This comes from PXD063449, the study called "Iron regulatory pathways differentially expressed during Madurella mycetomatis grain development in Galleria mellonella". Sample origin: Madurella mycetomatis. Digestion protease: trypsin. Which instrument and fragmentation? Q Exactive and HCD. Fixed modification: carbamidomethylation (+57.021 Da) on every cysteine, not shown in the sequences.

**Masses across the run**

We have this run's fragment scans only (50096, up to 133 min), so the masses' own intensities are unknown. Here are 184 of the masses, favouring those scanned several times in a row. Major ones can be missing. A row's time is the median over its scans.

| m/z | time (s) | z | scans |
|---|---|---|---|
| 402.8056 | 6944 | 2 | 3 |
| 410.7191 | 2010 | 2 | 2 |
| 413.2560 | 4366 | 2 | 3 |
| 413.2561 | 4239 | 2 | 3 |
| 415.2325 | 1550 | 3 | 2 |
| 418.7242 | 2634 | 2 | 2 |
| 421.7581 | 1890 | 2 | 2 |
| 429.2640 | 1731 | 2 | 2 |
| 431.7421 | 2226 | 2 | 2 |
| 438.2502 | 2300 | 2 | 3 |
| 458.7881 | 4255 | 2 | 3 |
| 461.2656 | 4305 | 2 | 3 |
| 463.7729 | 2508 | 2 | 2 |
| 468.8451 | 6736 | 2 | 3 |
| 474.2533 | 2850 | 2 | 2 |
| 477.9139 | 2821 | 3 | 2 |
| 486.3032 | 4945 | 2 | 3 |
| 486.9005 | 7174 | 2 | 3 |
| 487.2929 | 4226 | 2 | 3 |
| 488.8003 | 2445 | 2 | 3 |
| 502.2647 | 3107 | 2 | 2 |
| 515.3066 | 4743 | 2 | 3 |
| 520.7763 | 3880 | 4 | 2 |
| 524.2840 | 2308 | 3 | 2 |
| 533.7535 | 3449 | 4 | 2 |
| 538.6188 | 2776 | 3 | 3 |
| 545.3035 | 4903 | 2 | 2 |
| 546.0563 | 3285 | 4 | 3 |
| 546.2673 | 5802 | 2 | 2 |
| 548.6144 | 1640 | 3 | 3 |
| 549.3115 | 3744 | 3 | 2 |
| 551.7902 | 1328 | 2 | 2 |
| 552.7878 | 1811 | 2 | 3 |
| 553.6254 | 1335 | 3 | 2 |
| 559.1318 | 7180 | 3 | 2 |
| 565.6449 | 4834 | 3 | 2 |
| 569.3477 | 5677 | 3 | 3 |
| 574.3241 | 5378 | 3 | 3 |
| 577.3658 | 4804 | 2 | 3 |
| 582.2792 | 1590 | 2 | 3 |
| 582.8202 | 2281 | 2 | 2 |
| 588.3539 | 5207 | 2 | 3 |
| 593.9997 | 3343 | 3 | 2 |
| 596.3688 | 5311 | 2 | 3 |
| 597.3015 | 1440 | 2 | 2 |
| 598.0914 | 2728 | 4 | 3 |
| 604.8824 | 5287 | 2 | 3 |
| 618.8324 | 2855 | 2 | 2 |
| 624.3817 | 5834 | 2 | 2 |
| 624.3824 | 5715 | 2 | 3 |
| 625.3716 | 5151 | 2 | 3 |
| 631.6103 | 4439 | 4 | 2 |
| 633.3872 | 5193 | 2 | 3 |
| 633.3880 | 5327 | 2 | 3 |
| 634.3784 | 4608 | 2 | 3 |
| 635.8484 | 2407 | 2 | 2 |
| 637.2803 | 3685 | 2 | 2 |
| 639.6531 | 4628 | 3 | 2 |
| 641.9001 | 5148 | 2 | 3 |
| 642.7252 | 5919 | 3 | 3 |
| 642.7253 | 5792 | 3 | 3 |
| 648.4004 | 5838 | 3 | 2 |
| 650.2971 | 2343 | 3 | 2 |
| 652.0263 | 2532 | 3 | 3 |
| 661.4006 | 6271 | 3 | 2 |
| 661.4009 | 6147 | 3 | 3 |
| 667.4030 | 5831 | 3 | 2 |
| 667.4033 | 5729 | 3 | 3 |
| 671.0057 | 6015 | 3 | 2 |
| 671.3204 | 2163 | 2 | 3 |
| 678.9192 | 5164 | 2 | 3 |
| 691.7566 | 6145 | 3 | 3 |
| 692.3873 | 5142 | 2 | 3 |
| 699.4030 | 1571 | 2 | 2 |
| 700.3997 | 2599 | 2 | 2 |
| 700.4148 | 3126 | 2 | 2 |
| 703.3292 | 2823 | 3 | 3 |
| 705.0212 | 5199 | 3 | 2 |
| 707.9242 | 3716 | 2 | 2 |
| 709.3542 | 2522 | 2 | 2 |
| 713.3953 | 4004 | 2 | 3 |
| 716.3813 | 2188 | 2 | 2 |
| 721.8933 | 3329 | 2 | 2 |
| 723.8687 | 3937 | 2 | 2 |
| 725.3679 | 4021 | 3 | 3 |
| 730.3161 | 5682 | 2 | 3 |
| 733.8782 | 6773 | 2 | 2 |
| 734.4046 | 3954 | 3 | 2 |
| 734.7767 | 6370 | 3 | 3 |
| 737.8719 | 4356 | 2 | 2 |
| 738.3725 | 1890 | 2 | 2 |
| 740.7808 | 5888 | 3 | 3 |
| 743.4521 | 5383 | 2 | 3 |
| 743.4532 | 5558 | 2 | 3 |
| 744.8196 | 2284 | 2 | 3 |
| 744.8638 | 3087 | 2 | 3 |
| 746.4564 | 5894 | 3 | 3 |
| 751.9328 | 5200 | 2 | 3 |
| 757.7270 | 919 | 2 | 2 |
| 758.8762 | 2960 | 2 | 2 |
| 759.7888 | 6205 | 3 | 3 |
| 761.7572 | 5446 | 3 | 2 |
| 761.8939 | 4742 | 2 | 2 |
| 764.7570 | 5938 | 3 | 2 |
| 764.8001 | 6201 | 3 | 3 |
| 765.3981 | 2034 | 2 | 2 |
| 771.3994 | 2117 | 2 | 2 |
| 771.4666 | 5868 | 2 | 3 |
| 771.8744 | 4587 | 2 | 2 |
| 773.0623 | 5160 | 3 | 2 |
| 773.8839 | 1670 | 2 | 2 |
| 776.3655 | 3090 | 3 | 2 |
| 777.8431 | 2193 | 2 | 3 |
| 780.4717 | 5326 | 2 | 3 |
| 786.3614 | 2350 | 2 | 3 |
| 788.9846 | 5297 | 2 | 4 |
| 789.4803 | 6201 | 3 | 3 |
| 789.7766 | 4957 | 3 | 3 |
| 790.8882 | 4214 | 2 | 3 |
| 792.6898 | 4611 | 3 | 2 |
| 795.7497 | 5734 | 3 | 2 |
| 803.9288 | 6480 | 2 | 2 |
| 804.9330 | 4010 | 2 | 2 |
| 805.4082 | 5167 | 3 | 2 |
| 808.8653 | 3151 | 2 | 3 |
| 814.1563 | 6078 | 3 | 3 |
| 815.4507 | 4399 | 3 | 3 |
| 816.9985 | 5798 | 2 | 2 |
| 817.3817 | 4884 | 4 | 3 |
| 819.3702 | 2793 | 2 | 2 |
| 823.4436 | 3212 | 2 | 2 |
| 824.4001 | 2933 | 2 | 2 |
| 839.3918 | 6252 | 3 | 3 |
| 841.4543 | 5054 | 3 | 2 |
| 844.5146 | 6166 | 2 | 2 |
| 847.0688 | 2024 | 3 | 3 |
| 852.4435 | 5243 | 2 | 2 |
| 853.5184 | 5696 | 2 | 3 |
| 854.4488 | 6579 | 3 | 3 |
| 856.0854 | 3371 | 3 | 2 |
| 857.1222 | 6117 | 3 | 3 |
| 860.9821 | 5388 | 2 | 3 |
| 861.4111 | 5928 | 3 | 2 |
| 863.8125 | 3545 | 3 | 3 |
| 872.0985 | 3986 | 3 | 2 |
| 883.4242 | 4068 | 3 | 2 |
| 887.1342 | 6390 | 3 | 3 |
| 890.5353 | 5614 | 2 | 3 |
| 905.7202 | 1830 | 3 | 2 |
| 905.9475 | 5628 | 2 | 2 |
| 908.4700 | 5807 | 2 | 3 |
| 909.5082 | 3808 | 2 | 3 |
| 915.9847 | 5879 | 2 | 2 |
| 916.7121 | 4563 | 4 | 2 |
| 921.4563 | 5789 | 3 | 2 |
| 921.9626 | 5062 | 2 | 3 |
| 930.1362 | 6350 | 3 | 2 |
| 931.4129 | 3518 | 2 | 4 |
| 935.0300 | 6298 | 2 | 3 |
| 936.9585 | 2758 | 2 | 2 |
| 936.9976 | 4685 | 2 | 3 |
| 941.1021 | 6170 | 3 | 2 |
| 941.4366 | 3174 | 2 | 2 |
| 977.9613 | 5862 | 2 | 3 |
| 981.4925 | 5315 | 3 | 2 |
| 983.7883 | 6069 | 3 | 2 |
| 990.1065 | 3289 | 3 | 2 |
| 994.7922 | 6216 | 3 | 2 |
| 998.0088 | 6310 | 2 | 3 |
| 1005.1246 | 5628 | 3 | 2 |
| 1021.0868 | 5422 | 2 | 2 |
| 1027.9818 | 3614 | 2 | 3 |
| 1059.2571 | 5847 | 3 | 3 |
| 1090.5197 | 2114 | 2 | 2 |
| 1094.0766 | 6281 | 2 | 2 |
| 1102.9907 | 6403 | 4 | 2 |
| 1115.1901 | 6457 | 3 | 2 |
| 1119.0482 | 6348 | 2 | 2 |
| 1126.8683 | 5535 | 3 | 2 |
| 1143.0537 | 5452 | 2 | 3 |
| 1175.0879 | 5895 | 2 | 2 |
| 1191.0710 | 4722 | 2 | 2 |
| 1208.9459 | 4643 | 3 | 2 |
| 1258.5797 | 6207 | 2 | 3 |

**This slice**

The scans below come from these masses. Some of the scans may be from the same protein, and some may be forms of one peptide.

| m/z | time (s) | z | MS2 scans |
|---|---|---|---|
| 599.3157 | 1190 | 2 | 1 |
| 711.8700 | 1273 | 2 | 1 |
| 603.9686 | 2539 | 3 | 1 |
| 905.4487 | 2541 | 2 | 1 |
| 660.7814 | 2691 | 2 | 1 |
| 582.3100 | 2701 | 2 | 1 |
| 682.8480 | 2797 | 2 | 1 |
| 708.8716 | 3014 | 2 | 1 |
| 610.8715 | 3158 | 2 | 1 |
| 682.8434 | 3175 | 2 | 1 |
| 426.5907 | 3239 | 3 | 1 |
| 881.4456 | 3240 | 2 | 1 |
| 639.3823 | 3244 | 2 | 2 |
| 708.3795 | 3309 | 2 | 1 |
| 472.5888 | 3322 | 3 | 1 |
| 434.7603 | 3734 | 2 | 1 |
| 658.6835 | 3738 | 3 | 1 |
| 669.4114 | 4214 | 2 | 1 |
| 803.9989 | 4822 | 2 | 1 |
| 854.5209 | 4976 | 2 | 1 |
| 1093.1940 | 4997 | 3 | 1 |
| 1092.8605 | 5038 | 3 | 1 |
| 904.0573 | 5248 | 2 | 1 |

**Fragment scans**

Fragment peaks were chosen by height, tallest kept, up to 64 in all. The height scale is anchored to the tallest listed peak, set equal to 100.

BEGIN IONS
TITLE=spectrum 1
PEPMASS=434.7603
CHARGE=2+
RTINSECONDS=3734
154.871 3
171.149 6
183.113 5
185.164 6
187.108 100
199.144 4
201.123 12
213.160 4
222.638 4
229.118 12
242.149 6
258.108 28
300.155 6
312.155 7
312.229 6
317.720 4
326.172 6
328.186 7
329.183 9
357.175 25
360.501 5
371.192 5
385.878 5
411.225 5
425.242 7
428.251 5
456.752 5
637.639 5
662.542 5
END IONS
Peak annotations: 171.149 int. VV-28, 185.164 int. VL-28, 187.108 y2, 199.144 int. VV, 201.123 int. EV-28, 213.160 int. VL, 229.118 int. EV, 258.108 b3, 300.155 int. AEV, 312.229 int. VVL, 328.186 int. EVV, 329.183 a4, 357.175 b4
Call: GAEVVLIPA - 55%
From: Malate dehydrogenase (MMYC01_200579, A0A175WGL9), if the peptide is right

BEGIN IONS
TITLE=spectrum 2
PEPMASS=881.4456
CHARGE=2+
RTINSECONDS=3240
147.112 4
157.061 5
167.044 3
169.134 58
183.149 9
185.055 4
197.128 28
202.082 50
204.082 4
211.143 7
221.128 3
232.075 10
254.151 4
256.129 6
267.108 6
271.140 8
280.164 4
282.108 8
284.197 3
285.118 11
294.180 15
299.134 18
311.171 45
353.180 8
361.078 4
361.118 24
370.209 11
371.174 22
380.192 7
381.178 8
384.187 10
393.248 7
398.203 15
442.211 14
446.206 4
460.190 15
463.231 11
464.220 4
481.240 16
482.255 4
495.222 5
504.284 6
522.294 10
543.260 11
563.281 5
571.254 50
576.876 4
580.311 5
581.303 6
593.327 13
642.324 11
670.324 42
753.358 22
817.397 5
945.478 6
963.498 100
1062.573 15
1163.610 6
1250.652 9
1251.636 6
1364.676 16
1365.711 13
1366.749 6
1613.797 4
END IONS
Peak annotations: 147.112 y1, 169.134 int. PV-28, 183.149 int. PI-28, 185.055 b2-17, 197.128 int. PV, 202.082 b2, 204.082 int. CA-28, 211.143 int. PI, 232.075 int. CA, 271.140 a3, 282.108 b3-17, 294.180 y2, 299.134 b3, 311.171 int. NPV, 361.118 int. CAE, 370.209 a4, 371.174 int. PIC, 380.192 b4-18, 381.178 b4-17, 393.248 y3, 398.203 b4, 442.211 int. PICA, 482.255 y8^2, 495.222 b5-17, 504.284 y4-18, 522.294 y4, 571.254 int. PICAE, 593.327 y5, 670.324 int. PICAEV, 753.358 y6, 945.478 y8-18, 963.498 y8, 1062.573 y9, 1163.610 y10, 1250.652 y11, 1364.676 y12
Call: SNPVNSTVPICAEVFK - 99%
From: Malate dehydrogenase (MMYC01_200579, A0A175WGL9)

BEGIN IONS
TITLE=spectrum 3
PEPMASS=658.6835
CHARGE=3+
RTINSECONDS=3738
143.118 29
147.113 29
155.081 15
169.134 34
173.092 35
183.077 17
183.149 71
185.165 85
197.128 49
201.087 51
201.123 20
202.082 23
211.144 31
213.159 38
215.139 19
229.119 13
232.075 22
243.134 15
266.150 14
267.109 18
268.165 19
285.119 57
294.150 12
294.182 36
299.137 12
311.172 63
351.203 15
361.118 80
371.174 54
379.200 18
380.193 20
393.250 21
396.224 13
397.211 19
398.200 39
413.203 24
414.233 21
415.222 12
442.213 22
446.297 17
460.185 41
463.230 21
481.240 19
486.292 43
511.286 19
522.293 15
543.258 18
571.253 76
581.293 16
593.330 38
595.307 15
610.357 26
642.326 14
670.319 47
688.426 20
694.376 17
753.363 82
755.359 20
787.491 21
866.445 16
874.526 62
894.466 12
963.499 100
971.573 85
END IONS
Relative to scan 2, the neutral mass is about 212.15 Da heavier. The peaks in common include that scan's y1, y2, y3, y4, y5, y6 and y8. Shifted by that mass: that scan's b2 to 414.233 (b4 here), b3 to 511.286 (b5 here), b4 to 610.357 (b6 here).
Peak annotations: 147.113 y1, 185.165 a2, 197.128 y3^2, 213.159 b2, 294.182 y2, 299.137 int. SNP, 311.172 int. NPV, 361.118 int. CAE, 371.174 int. PIC, 393.250 y3, 396.224 b4-18, 397.211 b4-17, 398.200 int. SNPV, 414.233 b4, 442.213 int. PICA, 460.185 int. CAEV, 511.286 b5, 522.293 y4, 571.253 int. PICAE, 593.330 y5, 610.357 b6, 670.319 int. PICAEV, 753.363 y6, 866.445 y7, 894.466 b9-18, 963.499 y8
Call: VISNPVNSTVPICAEVFK - 99%
From: Malate dehydrogenase (MMYC01_200579, A0A175WGL9)

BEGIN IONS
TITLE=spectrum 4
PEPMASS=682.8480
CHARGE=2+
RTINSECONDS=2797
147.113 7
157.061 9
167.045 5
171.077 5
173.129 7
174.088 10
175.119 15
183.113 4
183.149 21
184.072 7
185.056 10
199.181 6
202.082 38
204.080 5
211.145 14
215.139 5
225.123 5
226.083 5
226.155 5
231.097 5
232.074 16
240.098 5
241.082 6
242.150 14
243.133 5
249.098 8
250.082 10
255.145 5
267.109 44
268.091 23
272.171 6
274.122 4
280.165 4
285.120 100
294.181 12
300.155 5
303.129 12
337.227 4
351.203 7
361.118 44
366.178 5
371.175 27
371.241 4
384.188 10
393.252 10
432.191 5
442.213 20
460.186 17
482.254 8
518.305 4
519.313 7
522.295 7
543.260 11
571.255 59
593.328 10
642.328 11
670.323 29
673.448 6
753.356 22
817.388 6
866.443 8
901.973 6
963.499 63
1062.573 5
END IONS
Against scan 2, the neutral mass is about 397.20 Da lighter. The peaks in common include that scan's y2, y3, y4, y5, y6, y8, y8^2 and y9.
Peak annotations: 147.113 y1, 174.088 a2, 184.072 b2-18, 185.056 b2-17, 202.082 b2, 285.120 b3-18, 294.181 y2, 300.155 int. AEV, 303.129 b3, 361.118 int. CAE, 371.175 int. PIC, 384.188 b4-18, 393.252 y3, 442.213 int. PICA, 460.186 int. CAEV, 482.254 y8^2, 522.295 y4, 571.255 int. PICAE, 593.328 y5, 670.323 int. PICAEV, 753.356 y6, 866.443 y7, 963.499 y8, 1062.573 y9
Call: NSTVPICAEVFK - 99%
From: Malate dehydrogenase (MMYC01_200579, A0A175WGL9)

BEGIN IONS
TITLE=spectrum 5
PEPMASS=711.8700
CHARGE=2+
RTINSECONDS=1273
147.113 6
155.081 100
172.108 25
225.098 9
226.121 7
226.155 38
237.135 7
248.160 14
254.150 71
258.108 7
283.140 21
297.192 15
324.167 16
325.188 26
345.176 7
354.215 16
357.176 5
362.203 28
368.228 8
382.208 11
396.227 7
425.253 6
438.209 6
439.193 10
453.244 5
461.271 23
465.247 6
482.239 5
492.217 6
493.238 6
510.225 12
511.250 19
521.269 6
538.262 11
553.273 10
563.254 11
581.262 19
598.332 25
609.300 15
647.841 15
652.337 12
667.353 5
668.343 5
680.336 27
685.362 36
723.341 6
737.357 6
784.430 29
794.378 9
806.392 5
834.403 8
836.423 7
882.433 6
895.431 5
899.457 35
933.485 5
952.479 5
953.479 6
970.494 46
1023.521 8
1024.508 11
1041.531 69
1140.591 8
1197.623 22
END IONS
Peak annotations: 147.113 y1, 155.081 int. PG, 225.098 int. SH, 226.121 b3, 237.135 int. HV, 248.160 y2, 254.150 int. PGV, 258.108 int. AAD, 283.140 b4, 324.167 int. VSH, 325.188 int. APGV, 345.176 y3-17, 354.215 a5, 357.176 int. VAAD, 362.203 y3, 382.208 b5, 396.227 int. PGVAA, 425.253 a6, 438.209 int. SHVN, 439.193 int. DVSH, 453.244 b6, 461.271 y4, 511.250 int. PGVAAD, 521.269 y10^2, 598.332 y5, 647.841 y13^2, 667.353 y6-18, 685.362 y6, 784.430 y7, 882.433 y8-17, 899.457 y8, 952.479 y9-18, 970.494 y9, 1023.521 y10-18, 1024.508 y10-17, 1041.531 y10, 1140.591 y11, 1197.623 y12
Call: GAPGVAADVSHVNTK - 99%
From: Malate dehydrogenase (MMYC01_200579, A0A175WGL9)

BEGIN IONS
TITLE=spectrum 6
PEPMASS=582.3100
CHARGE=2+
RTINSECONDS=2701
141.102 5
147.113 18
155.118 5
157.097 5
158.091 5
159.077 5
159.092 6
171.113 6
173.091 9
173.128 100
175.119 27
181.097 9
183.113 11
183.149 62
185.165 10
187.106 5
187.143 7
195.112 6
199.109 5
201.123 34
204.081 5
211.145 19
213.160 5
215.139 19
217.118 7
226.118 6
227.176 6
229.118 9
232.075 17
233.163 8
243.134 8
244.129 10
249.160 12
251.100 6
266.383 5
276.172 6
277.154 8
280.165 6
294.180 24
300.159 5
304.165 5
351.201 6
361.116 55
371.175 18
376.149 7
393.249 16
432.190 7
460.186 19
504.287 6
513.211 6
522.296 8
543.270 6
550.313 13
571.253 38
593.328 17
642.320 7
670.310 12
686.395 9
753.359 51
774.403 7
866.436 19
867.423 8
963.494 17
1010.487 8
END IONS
Compared with scan 4, the neutral mass is about 201.08 Da lighter. The peaks in common include scan 4's y1, y2, y3, y4, y5, y6, y7 and y8.
Peak annotations: 147.113 y1, 173.128 a2, 183.113 b2-18, 201.123 b2, 276.172 y2-18, 277.154 y2-17, 280.165 b3-18, 294.180 y2, 361.116 int. CAE, 371.175 int. PIC, 393.249 y3, 460.186 int. CAEV, 522.296 y4, 571.253 int. PICAE, 593.328 y5, 753.359 y6, 866.436 y7, 963.494 y8
Call: TVPICAEVFK - 99%
From: Malate dehydrogenase (MMYC01_200579, A0A175WGL9)

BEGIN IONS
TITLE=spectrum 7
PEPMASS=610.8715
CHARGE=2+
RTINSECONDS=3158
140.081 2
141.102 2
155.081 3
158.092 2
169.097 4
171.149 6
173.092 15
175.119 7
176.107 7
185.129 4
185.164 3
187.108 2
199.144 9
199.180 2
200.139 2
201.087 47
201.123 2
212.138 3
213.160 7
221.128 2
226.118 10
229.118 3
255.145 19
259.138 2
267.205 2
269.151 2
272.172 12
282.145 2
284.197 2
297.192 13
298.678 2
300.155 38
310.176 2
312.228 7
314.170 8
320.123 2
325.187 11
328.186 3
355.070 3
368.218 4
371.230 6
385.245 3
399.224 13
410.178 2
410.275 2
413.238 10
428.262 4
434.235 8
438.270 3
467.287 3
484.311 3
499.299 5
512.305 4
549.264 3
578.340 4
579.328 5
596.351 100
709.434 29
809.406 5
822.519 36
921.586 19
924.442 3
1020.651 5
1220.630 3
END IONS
Peak annotations: 141.102 int. PA-28, 158.092 y1-17, 169.097 int. PA, 171.149 int. VV-28, 173.092 a2, 175.119 y1, 185.164 int. VL-28, 199.144 int. VV, 201.087 b2, 201.123 int. EV-28, 213.160 int. VL, 226.118 int. PAG, 229.118 int. EV, 255.145 y2-17, 272.172 y2, 282.145 b3-18, 298.678 y6^2, 300.155 b3, 310.176 int. EVV-18, 312.228 int. VVL, 325.187 int. PAGV, 328.186 int. EVV, 371.230 a4, 399.224 b4, 428.262 y4, 484.311 a5, 499.299 y5, 512.305 b5, 579.328 y6-17, 596.351 y6, 709.434 y7, 822.519 y8, 921.586 y9, 1020.651 y10
Call: AEVVLIPAGVPR - 99%
From: Malate dehydrogenase (MMYC01_200579, A0A175WGL9)

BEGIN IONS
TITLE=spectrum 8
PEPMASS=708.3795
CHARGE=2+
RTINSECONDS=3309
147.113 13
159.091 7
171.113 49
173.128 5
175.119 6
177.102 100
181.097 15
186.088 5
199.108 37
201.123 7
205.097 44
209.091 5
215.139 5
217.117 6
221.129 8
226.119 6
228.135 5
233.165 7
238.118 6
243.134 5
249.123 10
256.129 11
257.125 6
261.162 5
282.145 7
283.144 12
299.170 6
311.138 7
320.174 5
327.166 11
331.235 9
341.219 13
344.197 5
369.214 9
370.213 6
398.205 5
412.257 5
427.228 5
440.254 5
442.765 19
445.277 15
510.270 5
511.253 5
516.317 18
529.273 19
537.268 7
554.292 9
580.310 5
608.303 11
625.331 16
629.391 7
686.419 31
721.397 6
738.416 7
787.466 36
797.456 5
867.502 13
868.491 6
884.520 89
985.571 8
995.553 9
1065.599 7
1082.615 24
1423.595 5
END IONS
Peak annotations: 147.113 y1, 171.113 int. GL, 177.102 a2, 181.097 int. PT-18, 186.088 int. AN, 199.108 int. PT, 205.097 b2, 238.118 int. PTG-18, 256.129 int. PTG, 257.125 int. ANA, 299.170 int. LAN, 331.235 y3, 369.214 int. PTGL, 440.254 int. PTGLA, 442.765 y9^2, 445.277 y4, 516.317 y5, 554.292 int. PTGLAN, 629.391 y6, 686.419 y7, 787.466 y8, 867.502 y9-17, 884.520 y9, 985.571 y10, 1065.599 y11-17, 1082.615 y11
Call: GFEPTPTGLANALK - 99%
From: Malate dehydrogenase (MMYC01_200579, A0A175WGL9)

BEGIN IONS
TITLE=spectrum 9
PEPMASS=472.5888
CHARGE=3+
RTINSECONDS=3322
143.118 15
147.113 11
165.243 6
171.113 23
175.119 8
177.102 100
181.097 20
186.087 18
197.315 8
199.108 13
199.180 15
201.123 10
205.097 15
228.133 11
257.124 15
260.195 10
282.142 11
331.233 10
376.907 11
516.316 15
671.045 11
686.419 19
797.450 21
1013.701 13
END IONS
Same neutral mass as scan 8, in a different charge state and at about the same time. Shared peaks include scan 8's b2, y1, y3, y5 and y7.
Peak annotations: 143.118 int. GL-28, 147.113 y1, 171.113 int. GL, 177.102 a2, 181.097 int. PT-18, 186.087 int. AN, 199.108 int. PT, 205.097 b2, 257.124 int. ANA, 260.195 y2, 331.233 y3, 516.316 y5, 686.419 y7
Call: GFEPTPTGLANALK - 90%
From: Malate dehydrogenase (MMYC01_200579, A0A175WGL9)

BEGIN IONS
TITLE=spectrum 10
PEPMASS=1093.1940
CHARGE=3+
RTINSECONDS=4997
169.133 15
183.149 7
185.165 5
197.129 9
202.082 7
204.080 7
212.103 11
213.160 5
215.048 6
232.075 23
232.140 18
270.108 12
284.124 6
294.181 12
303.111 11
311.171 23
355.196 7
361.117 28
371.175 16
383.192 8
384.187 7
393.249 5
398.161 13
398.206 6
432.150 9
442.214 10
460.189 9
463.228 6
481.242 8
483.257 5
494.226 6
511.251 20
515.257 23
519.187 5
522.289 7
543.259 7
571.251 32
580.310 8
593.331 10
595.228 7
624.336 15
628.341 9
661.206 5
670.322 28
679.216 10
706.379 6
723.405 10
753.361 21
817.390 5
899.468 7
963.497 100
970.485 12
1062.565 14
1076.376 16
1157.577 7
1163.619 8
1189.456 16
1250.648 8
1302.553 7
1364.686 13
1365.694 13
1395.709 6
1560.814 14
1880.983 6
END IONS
Peak annotations: 185.165 int. LV-28, 197.129 y3^2, 202.082 int. NS, 204.080 a2, 213.160 int. LV, 232.075 b2, 284.124 int. PDA, 294.181 y2, 303.111 b3, 311.171 int. PVN, 361.117 int. CAE, 371.175 int. PIC, 393.249 y3, 398.206 int. PVNS, 432.150 b4, 442.214 int. PICA, 460.189 int. CAEV, 511.251 int. PDANI, 519.187 b5, 522.289 y4, 571.251 int. PICAE, 593.331 y5, 624.336 int. PDANIL, 661.206 b6-18, 670.322 int. PICAEV, 679.216 b6, 753.361 y6, 963.497 y8, 1062.565 y9, 1076.376 b10, 1163.619 y10, 1189.456 b11, 1250.648 y11, 1302.553 b12, 1364.686 y12, 1365.694 y12+i, 1560.814 y14
Call: ACAESCPDANILVISN(+0.98)PVNSTVPICAEVFK via the M+1 peak - 55%; else ACAESCPDANILVISNPVNSTVPICAEVFK via the M+2 peak - 35%
From: Malate dehydrogenase (MMYC01_200579, A0A175WGL9)

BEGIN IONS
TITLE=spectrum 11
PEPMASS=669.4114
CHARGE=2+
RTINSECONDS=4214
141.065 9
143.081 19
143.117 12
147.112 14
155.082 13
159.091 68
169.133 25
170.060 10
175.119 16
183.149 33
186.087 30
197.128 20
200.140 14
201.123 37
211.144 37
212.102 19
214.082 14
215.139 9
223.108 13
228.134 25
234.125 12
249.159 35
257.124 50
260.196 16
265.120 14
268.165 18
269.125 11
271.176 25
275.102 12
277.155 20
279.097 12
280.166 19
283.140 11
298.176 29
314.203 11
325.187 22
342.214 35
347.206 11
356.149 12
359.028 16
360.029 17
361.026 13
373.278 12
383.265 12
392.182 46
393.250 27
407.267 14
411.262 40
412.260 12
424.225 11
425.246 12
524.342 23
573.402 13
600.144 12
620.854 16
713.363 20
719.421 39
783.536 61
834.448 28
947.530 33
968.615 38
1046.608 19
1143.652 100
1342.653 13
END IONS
Peak annotations: 143.081 b2, 147.112 y1, 186.087 int. AGG, 228.134 int. GGI, 257.124 b4, 260.196 y2, 280.166 int. PLS-18, 283.140 int. GQP, 298.176 int. PLS, 373.278 y3, 383.265 y7-18^2, 411.262 int. PLSL, 524.342 int. PLSLL, 573.402 y5, 783.536 y7, 834.448 b10-18, 947.530 b11-18, 968.615 y9
Call: AAGGIGQPLSLLLK - 99%
From: Malate dehydrogenase (MMYC01_200579, A0A175WGL9)

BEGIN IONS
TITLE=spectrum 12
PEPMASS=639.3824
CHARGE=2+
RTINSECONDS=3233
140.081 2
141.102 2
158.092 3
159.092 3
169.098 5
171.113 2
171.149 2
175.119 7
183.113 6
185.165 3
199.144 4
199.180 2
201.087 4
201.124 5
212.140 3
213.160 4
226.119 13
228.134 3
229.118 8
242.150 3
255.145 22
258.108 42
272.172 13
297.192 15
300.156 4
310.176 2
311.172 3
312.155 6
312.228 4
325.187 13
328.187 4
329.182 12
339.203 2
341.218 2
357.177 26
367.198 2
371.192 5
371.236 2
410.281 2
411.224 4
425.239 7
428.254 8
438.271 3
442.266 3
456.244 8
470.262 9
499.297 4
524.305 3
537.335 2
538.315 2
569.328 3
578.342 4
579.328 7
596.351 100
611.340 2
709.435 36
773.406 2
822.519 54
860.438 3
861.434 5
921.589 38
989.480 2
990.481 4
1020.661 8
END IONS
Relative to scan 7, this peptide measures about 57.02 Da heavier. Shared peaks include that scan's y1, y2, y5, y6, y7, y8, y9 and y10. Moved by the same mass: scan 7's b2 to 258.108 (b3 here), b3 to 357.177 (b4 here), b4 to 456.244 (b5 here), b5 to 569.328 (b6 here).
Peak annotations: 141.102 int. PA-28, 158.092 y1-17, 169.098 int. PA, 171.149 int. VV-28, 175.119 y1, 185.165 int. VL-28, 199.144 int. VV, 201.087 int. AE, 201.124 int. EV-28, 213.160 int. VL, 226.119 int. PAG, 228.134 int. AGV, 229.118 int. EV, 255.145 y2-17, 258.108 b3, 272.172 y2, 300.156 int. AEV, 310.176 int. EVV-18, 312.228 int. VVL, 325.187 int. PAGV, 328.187 int. EVV, 329.182 a4, 339.203 int. IPAG, 357.177 b4, 371.236 y3, 456.244 b5, 499.297 y5, 569.328 b6, 579.328 y6-17, 596.351 y6, 709.435 y7, 822.519 y8, 921.589 y9, 1020.661 y10
Call: GAEVVLIPAGVPR - 99%
From: Malate dehydrogenase (MMYC01_200579, A0A175WGL9)

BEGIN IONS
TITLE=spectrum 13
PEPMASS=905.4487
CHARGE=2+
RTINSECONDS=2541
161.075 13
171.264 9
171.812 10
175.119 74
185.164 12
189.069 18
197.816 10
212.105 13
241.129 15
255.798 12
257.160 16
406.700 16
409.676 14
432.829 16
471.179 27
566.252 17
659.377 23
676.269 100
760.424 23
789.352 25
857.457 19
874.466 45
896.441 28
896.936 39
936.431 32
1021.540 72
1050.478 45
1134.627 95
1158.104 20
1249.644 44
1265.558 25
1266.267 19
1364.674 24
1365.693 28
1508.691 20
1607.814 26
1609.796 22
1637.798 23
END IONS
Peak annotations: 161.075 a2, 175.119 y1, 189.069 b2, 257.160 y2-17, 659.377 y6, 676.269 b6, 760.424 y7, 789.352 b7, 857.457 y8-17, 874.466 y8, 896.441 precursor-18^2, 896.936 precursor-17^2, 936.431 b8, 1021.540 y9, 1050.478 b9, 1134.627 y10, 1249.644 y11, 1265.558 b11, 1364.674 y12
Call: GMTRDDLFNTNASIVR - 99%
From: Malate dehydrogenase (MMYC01_200579, A0A175WGL9)

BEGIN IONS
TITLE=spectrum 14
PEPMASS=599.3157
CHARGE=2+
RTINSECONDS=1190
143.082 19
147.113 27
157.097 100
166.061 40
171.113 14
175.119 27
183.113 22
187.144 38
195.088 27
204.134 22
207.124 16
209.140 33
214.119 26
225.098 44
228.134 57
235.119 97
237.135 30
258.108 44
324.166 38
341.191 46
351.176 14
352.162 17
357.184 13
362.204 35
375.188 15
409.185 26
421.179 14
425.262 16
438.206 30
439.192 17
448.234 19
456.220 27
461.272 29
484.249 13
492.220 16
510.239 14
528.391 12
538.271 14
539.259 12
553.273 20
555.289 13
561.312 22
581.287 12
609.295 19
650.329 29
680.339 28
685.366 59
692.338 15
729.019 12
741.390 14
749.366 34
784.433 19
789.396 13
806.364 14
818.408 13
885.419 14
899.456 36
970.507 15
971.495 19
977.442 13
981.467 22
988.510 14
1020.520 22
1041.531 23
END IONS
Against scan 5, this peptide measures about 225.11 Da lighter. Recurring here: scan 5's y1, y3, y4, y6, y7, y8, y9 and y10. Moved by the same mass: that scan's b5 to 157.097 (b2 here), b6 to 228.134 (b3 here).
Peak annotations: 147.113 y1, 157.097 b2, 228.134 b3, 258.108 int. AAD, 324.166 int. VSH, 351.176 int. HVN, 362.204 y3, 438.206 int. SHVN, 439.192 int. DVSH, 461.272 y4, 685.366 y6, 784.433 y7, 818.408 b9-18, 899.456 y8, 970.507 y9, 1041.531 y10
Call: GVAADVSHVNTK - 99%
From: Malate dehydrogenase (MMYC01_200579, A0A175WGL9)

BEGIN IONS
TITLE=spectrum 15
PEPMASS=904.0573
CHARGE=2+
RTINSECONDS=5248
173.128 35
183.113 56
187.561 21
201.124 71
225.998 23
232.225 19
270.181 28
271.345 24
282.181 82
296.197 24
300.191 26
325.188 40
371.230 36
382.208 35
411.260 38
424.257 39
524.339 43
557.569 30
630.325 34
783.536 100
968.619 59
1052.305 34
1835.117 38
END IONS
Peak annotations: 173.128 a2, 183.113 b2-18, 201.124 b2, 270.181 int. VLG, 282.181 b3-18, 300.191 b3, 371.230 int. TVLG, 411.260 int. PLSL, 783.536 y7, 968.619 y9
Call: VTVLGAAGGIGQPLSLLLK - 60%
From: Malate dehydrogenase (MMYC01_200579, A0A175WGL9), if the peptide is right

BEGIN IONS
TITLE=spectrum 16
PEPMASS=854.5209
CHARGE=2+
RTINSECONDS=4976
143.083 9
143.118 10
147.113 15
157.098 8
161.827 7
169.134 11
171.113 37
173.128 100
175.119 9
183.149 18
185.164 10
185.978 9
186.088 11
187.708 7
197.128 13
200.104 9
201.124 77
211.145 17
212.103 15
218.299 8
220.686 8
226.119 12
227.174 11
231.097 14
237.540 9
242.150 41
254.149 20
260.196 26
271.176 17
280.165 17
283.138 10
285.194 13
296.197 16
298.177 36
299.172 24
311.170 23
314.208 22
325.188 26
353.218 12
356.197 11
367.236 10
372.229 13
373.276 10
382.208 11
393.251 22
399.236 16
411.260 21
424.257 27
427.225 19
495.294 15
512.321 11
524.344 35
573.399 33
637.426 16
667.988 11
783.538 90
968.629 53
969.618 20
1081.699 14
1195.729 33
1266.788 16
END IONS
Relative to scan 11, the neutral mass is about 370.22 Da heavier. Shared peaks include scan 11's y1, y2, y3, y5, y7 and y9.
Peak annotations: 143.083 int. AA, 143.118 int. LG-28, 147.113 y1, 171.113 int. LG, 173.128 a2, 183.149 int. PL-28, 186.088 int. GQ, 200.104 int. GAA, 201.124 b2, 211.145 int. PL, 226.119 int. QP, 227.174 int. LL, 242.150 int. LGA, 260.196 y2, 280.165 int. PLS-18, 296.197 b3-18, 298.177 int. PLS, 299.172 int. IGQ, 314.208 b3, 353.218 b4-18, 373.276 y3, 411.260 int. PLSL, 424.257 b5-18, 495.294 b6-18, 524.344 int. PLSLL, 573.399 y5, 637.426 int. PLSLLL, 783.538 y7, 968.629 y9, 1081.699 y10, 1195.729 y12, 1266.788 y13
Call: TVLGAAGGIGQPLSLLLK - 99%
From: Malate dehydrogenase (MMYC01_200579, A0A175WGL9)

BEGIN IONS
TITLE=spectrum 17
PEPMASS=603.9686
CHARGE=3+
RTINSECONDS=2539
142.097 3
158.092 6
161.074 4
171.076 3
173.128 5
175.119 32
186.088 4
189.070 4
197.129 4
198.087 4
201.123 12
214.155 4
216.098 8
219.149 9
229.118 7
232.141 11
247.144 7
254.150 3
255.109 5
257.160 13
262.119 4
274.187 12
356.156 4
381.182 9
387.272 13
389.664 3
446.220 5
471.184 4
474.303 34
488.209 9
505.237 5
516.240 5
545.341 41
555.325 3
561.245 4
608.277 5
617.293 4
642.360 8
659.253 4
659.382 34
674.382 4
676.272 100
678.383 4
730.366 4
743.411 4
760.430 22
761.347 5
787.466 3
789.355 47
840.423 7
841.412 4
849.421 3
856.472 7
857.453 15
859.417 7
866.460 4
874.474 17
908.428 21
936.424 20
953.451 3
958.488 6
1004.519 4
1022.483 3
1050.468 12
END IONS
Same neutral mass as scan 13, at another charge and at about the same time. The peaks in common include scan 13's b6, b7, b8, b9, y1, y6, y7 and y8.
Peak annotations: 158.092 y1-17, 161.074 a2, 173.128 int. SI-28, 175.119 y1, 186.088 int. NA, 189.070 b2, 198.087 int. NT-18, 201.123 int. SI, 216.098 int. NT, 229.118 int. DL, 257.160 y2-17, 262.119 a3, 274.187 y2, 387.272 y3, 446.220 b4, 474.303 y4, 488.209 int. TRDD, 545.341 y5, 561.245 b5, 642.360 y6-17, 659.382 y6, 676.272 b6, 743.411 y7-17, 760.430 y7, 789.355 b7, 856.472 y8-18, 857.453 y8-17, 874.474 y8, 908.428 a8, 936.424 b8, 1004.519 y9-17, 1050.468 b9
Call: GMTRDDLFNTNASIVR - 99%
From: Malate dehydrogenase (MMYC01_200579, A0A175WGL9)

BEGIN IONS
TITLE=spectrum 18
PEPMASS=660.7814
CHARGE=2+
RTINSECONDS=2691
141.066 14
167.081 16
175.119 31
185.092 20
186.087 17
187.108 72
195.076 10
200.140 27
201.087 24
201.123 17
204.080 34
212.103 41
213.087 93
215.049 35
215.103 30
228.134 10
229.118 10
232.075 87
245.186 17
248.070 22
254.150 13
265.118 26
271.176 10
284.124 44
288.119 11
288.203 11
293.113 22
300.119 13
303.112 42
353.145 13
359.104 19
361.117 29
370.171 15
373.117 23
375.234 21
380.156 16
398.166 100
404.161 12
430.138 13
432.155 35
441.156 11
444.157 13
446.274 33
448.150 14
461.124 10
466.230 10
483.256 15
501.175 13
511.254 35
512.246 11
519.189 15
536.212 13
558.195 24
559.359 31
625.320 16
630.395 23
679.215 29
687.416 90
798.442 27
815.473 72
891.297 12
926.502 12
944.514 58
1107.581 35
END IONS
Peak annotations: 204.080 a2, 232.075 b2, 245.186 y2, 303.112 b3, 404.161 a4, 432.155 b4, 501.175 b5-18, 519.189 b5, 625.320 y6-17, 679.215 b6, 891.297 b8
Call: ACAESCPDANIL - 99%
From: Malate dehydrogenase (MMYC01_200579, A0A175WGL9)

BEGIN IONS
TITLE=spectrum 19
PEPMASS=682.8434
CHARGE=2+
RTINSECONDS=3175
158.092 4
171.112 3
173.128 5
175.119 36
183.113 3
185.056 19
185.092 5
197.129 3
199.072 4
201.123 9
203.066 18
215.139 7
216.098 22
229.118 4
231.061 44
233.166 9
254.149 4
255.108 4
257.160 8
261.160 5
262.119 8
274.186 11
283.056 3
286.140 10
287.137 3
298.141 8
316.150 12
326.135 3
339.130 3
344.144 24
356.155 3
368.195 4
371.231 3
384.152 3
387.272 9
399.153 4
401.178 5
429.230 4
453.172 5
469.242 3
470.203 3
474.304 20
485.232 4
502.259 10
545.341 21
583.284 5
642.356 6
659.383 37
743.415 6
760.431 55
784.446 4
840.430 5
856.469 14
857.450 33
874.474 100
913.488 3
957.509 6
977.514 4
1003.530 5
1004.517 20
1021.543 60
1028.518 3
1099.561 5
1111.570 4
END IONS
Relative to scan 13, the neutral mass is about 445.21 Da lighter. Shared peaks include scan 13's y1, y6, y7, y8 and y9. Moved by the same mass: scan 13's b6 to 231.061 (b2 here), b7 to 344.144 (b3 here).
Peak annotations: 158.092 y1-17, 173.128 int. SI-28, 175.119 y1, 183.113 int. SI-18, 201.123 int. SI, 203.066 a2, 216.098 int. NT, 229.118 int. DL, 231.061 b2, 233.166 int. LF-28, 257.160 y2-17, 261.160 int. LF, 262.119 int. FN, 274.186 y2, 287.137 int. TNA, 316.150 a3, 326.135 b3-18, 344.144 b3, 371.231 int. ASIV, 387.272 y3, 401.178 int. NTNA, 429.230 y8-17^2, 474.304 y4, 545.341 y5, 642.356 y6-17, 659.383 y6, 760.431 y7, 856.469 y8-18, 857.450 y8-17, 874.474 y8, 1003.530 y9-18, 1004.517 y9-17, 1021.543 y9
Call: DDLFNTNASIVR - 99%
From: Malate dehydrogenase (MMYC01_200579, A0A175WGL9)

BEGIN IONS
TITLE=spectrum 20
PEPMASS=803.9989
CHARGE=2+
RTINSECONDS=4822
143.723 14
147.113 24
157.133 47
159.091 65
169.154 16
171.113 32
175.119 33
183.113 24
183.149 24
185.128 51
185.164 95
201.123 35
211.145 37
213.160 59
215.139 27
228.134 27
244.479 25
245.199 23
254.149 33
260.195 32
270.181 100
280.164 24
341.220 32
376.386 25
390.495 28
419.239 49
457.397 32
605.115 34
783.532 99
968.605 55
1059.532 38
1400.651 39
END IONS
Compared with scan 16, this peptide measures about 101.04 Da lighter. The peaks in common include scan 16's y1, y2 and y7. Shifted by that mass: scan 16's b3 to 213.160 (b2 here).
Peak annotations: 147.113 y1, 185.164 a2, 213.160 b2, 228.134 int. GGI, 260.195 y2, 270.181 b3, 341.220 b4, 783.532 y7, 968.605 y9
Call: VLGAAGGIGQPLSLLLK - 90%
From: Malate dehydrogenase (MMYC01_200579, A0A175WGL9)

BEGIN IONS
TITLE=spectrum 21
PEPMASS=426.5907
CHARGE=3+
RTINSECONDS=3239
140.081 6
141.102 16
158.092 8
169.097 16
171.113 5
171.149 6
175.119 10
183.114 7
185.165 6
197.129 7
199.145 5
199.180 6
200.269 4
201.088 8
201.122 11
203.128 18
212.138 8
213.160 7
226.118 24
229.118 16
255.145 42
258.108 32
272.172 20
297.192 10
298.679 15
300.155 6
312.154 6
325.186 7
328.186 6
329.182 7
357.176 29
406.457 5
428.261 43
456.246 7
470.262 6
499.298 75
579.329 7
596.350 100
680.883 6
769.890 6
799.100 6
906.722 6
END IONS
The same neutral mass as scan 12, in a different charge state and at about the same time. Recurring here: that scan's b3, b4, b5, y1, y2, y5 and y6.
Peak annotations: 141.102 int. PA-28, 158.092 y1-17, 169.097 int. PA, 171.149 int. VV-28, 175.119 y1, 185.165 int. VL-28, 197.129 int. VP, 199.145 int. VV, 201.088 int. AE, 201.122 int. EV-28, 213.160 int. VL, 226.118 int. PAG, 229.118 int. EV, 255.145 y2-17, 258.108 b3, 272.172 y2, 298.679 y6^2, 300.155 int. AEV, 325.186 int. PAGV, 328.186 int. EVV, 329.182 a4, 357.176 b4, 428.261 y4, 456.246 b5, 499.298 y5, 579.329 y6-17, 596.350 y6
Call: GAEVVLIPAGVPR - 99%
From: Malate dehydrogenase (MMYC01_200579, A0A175WGL9)

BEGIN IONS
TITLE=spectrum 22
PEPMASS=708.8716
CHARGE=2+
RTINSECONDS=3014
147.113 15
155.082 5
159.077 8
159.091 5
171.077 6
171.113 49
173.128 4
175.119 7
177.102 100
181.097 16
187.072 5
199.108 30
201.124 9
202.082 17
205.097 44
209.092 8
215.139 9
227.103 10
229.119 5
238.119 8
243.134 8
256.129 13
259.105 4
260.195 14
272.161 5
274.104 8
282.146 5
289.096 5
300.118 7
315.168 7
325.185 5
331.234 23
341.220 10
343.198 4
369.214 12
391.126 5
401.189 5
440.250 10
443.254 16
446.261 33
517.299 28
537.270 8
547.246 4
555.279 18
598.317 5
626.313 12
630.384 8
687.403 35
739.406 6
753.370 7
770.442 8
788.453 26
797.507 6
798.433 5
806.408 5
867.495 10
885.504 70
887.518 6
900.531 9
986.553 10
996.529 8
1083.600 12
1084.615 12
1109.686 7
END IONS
Compared with scan 9, this peptide measures about 0.98 Da heavier. Recurring here: that scan's b2, y1, y2 and y3. Shifted by that mass: scan 9's y5 to 517.299, y7 to 687.403.
Peak annotations: 147.113 y1, 159.077 int. TG, 171.113 int. GL, 177.102 a2, 181.097 int. PT-18, 187.072 int. AN(+0.98), 199.108 int. PT, 205.097 b2, 209.092 int. EP-18, 227.103 int. EP, 238.119 int. PTG-18, 256.129 int. PTG, 260.195 y2, 272.161 int. TGL, 331.234 y3, 343.198 int. TGLA, 369.214 int. PTGL, 440.250 int. PTGLA, 443.254 y9^2, 446.261 y4, 517.299 y5, 555.279 int. PTGLAN(+0.98), 598.317 y12-17^2, 630.384 y6, 687.403 y7, 770.442 y8-18, 788.453 y8, 867.495 y9-18, 885.504 y9, 986.553 y10, 1083.600 y11
Call: GFEPTPTGLAN(+0.98)ALK - 99%
From: Malate dehydrogenase (MMYC01_200579, A0A175WGL9)

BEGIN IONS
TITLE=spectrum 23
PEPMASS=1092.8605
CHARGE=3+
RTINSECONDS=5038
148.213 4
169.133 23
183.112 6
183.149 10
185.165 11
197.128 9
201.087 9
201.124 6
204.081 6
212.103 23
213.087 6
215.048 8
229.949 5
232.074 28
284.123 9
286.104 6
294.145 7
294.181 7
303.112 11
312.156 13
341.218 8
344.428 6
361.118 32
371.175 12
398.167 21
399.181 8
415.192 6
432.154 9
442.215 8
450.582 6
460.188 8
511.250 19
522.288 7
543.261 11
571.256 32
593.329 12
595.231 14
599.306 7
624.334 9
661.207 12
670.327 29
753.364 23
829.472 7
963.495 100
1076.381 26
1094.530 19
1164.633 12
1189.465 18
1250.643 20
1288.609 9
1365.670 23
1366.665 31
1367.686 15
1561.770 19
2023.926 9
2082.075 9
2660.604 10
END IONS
Compared with scan 3, this peptide measures about 1302.53 Da heavier. Recurring here: that scan's y2, y3^2, y4, y5, y6 and y8.
Peak annotations: 197.128 y3^2, 204.081 a2, 232.074 b2, 284.123 int. PDA, 294.181 y2, 303.112 b3, 312.156 int. PVN(+0.98), 341.218 int. NIL, 361.118 int. CAE, 371.175 int. PIC, 398.167 int. PDAN, 432.154 b4, 460.188 int. CAEV, 511.250 int. PDANI, 522.288 y4, 571.256 int. PICAE, 593.329 y5, 599.306 int. PVN(+0.98)STV, 624.334 int. PDANIL, 661.207 b6-18, 670.327 int. PICAEV, 753.364 y6, 963.495 y8, 1076.381 b10, 1189.465 b11, 1250.643 y11, 1365.670 y12, 1366.665 y12+i
Call: ACAESCPDANILVISNPVN(+0.98)STVPICAEVFK - 90%
From: Malate dehydrogenase (MMYC01_200579, A0A175WGL9)

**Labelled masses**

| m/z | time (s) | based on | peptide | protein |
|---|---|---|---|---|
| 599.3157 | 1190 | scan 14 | GVAADVSHVNTK | Malate dehydrogenase (A0A175WGL9) |
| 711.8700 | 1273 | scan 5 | GAPGVAADVSHVNTK | Malate dehydrogenase (A0A175WGL9) |
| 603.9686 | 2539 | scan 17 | GMTRDDLFNTNASIVR | Malate dehydrogenase (A0A175WGL9) |
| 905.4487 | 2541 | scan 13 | GMTRDDLFNTNASIVR | Malate dehydrogenase (A0A175WGL9) |
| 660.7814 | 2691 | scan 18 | ACAESCPDANIL | Malate dehydrogenase (A0A175WGL9) |
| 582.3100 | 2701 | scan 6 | TVPICAEVFK | Malate dehydrogenase (A0A175WGL9) |
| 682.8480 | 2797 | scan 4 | NSTVPICAEVFK | Malate dehydrogenase (A0A175WGL9) |
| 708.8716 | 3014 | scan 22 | GFEPTPTGLAN(+0.98)ALK | Malate dehydrogenase (A0A175WGL9) |
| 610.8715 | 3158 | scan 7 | AEVVLIPAGVPR | Malate dehydrogenase (A0A175WGL9) |
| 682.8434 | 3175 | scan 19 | DDLFNTNASIVR | Malate dehydrogenase (A0A175WGL9) |
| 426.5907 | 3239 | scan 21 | GAEVVLIPAGVPR | Malate dehydrogenase (A0A175WGL9) |
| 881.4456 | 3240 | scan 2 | SNPVNSTVPICAEVFK | Malate dehydrogenase (A0A175WGL9) |
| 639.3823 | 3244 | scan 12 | GAEVVLIPAGVPR | Malate dehydrogenase (A0A175WGL9) |
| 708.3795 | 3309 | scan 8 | GFEPTPTGLANALK | Malate dehydrogenase (A0A175WGL9) |
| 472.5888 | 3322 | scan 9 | GFEPTPTGLANALK | Malate dehydrogenase (A0A175WGL9) |
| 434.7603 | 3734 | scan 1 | GAEVVLIPA (uncertain) | Malate dehydrogenase (A0A175WGL9), if the peptide is right |
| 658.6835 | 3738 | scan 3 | VISNPVNSTVPICAEVFK | Malate dehydrogenase (A0A175WGL9) |
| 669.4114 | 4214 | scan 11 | AAGGIGQPLSLLLK | Malate dehydrogenase (A0A175WGL9) |
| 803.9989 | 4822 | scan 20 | VLGAAGGIGQPLSLLLK | Malate dehydrogenase (A0A175WGL9) |
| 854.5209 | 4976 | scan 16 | TVLGAAGGIGQPLSLLLK | Malate dehydrogenase (A0A175WGL9) |
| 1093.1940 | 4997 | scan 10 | ACAESCPDANILVISN(+0.98)PVNSTVPICAEVFK via the M+1 peak (uncertain) | Malate dehydrogenase (A0A175WGL9) |
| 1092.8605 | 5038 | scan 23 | ACAESCPDANILVISNPVN(+0.98)STVPICAEVFK | Malate dehydrogenase (A0A175WGL9) |
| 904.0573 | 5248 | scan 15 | VTVLGAAGGIGQPLSLLLK (uncertain) | Malate dehydrogenase (A0A175WGL9), if the peptide is right |

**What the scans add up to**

- Scans 2, 3, 4, 5, 6, 7, 8, 9, 10, 11, 12, 13, 14, 16, 17, 18, 19, 20, 21, 22 and 23: 16 peptides of Malate dehydrogenase (MMYC01_200579, A0A175WGL9). These scans cover residues 23-40, 55-69, 74-100, 103-118 and 123-152 of its 336 residues. Scans 1 and 15 may belong here too.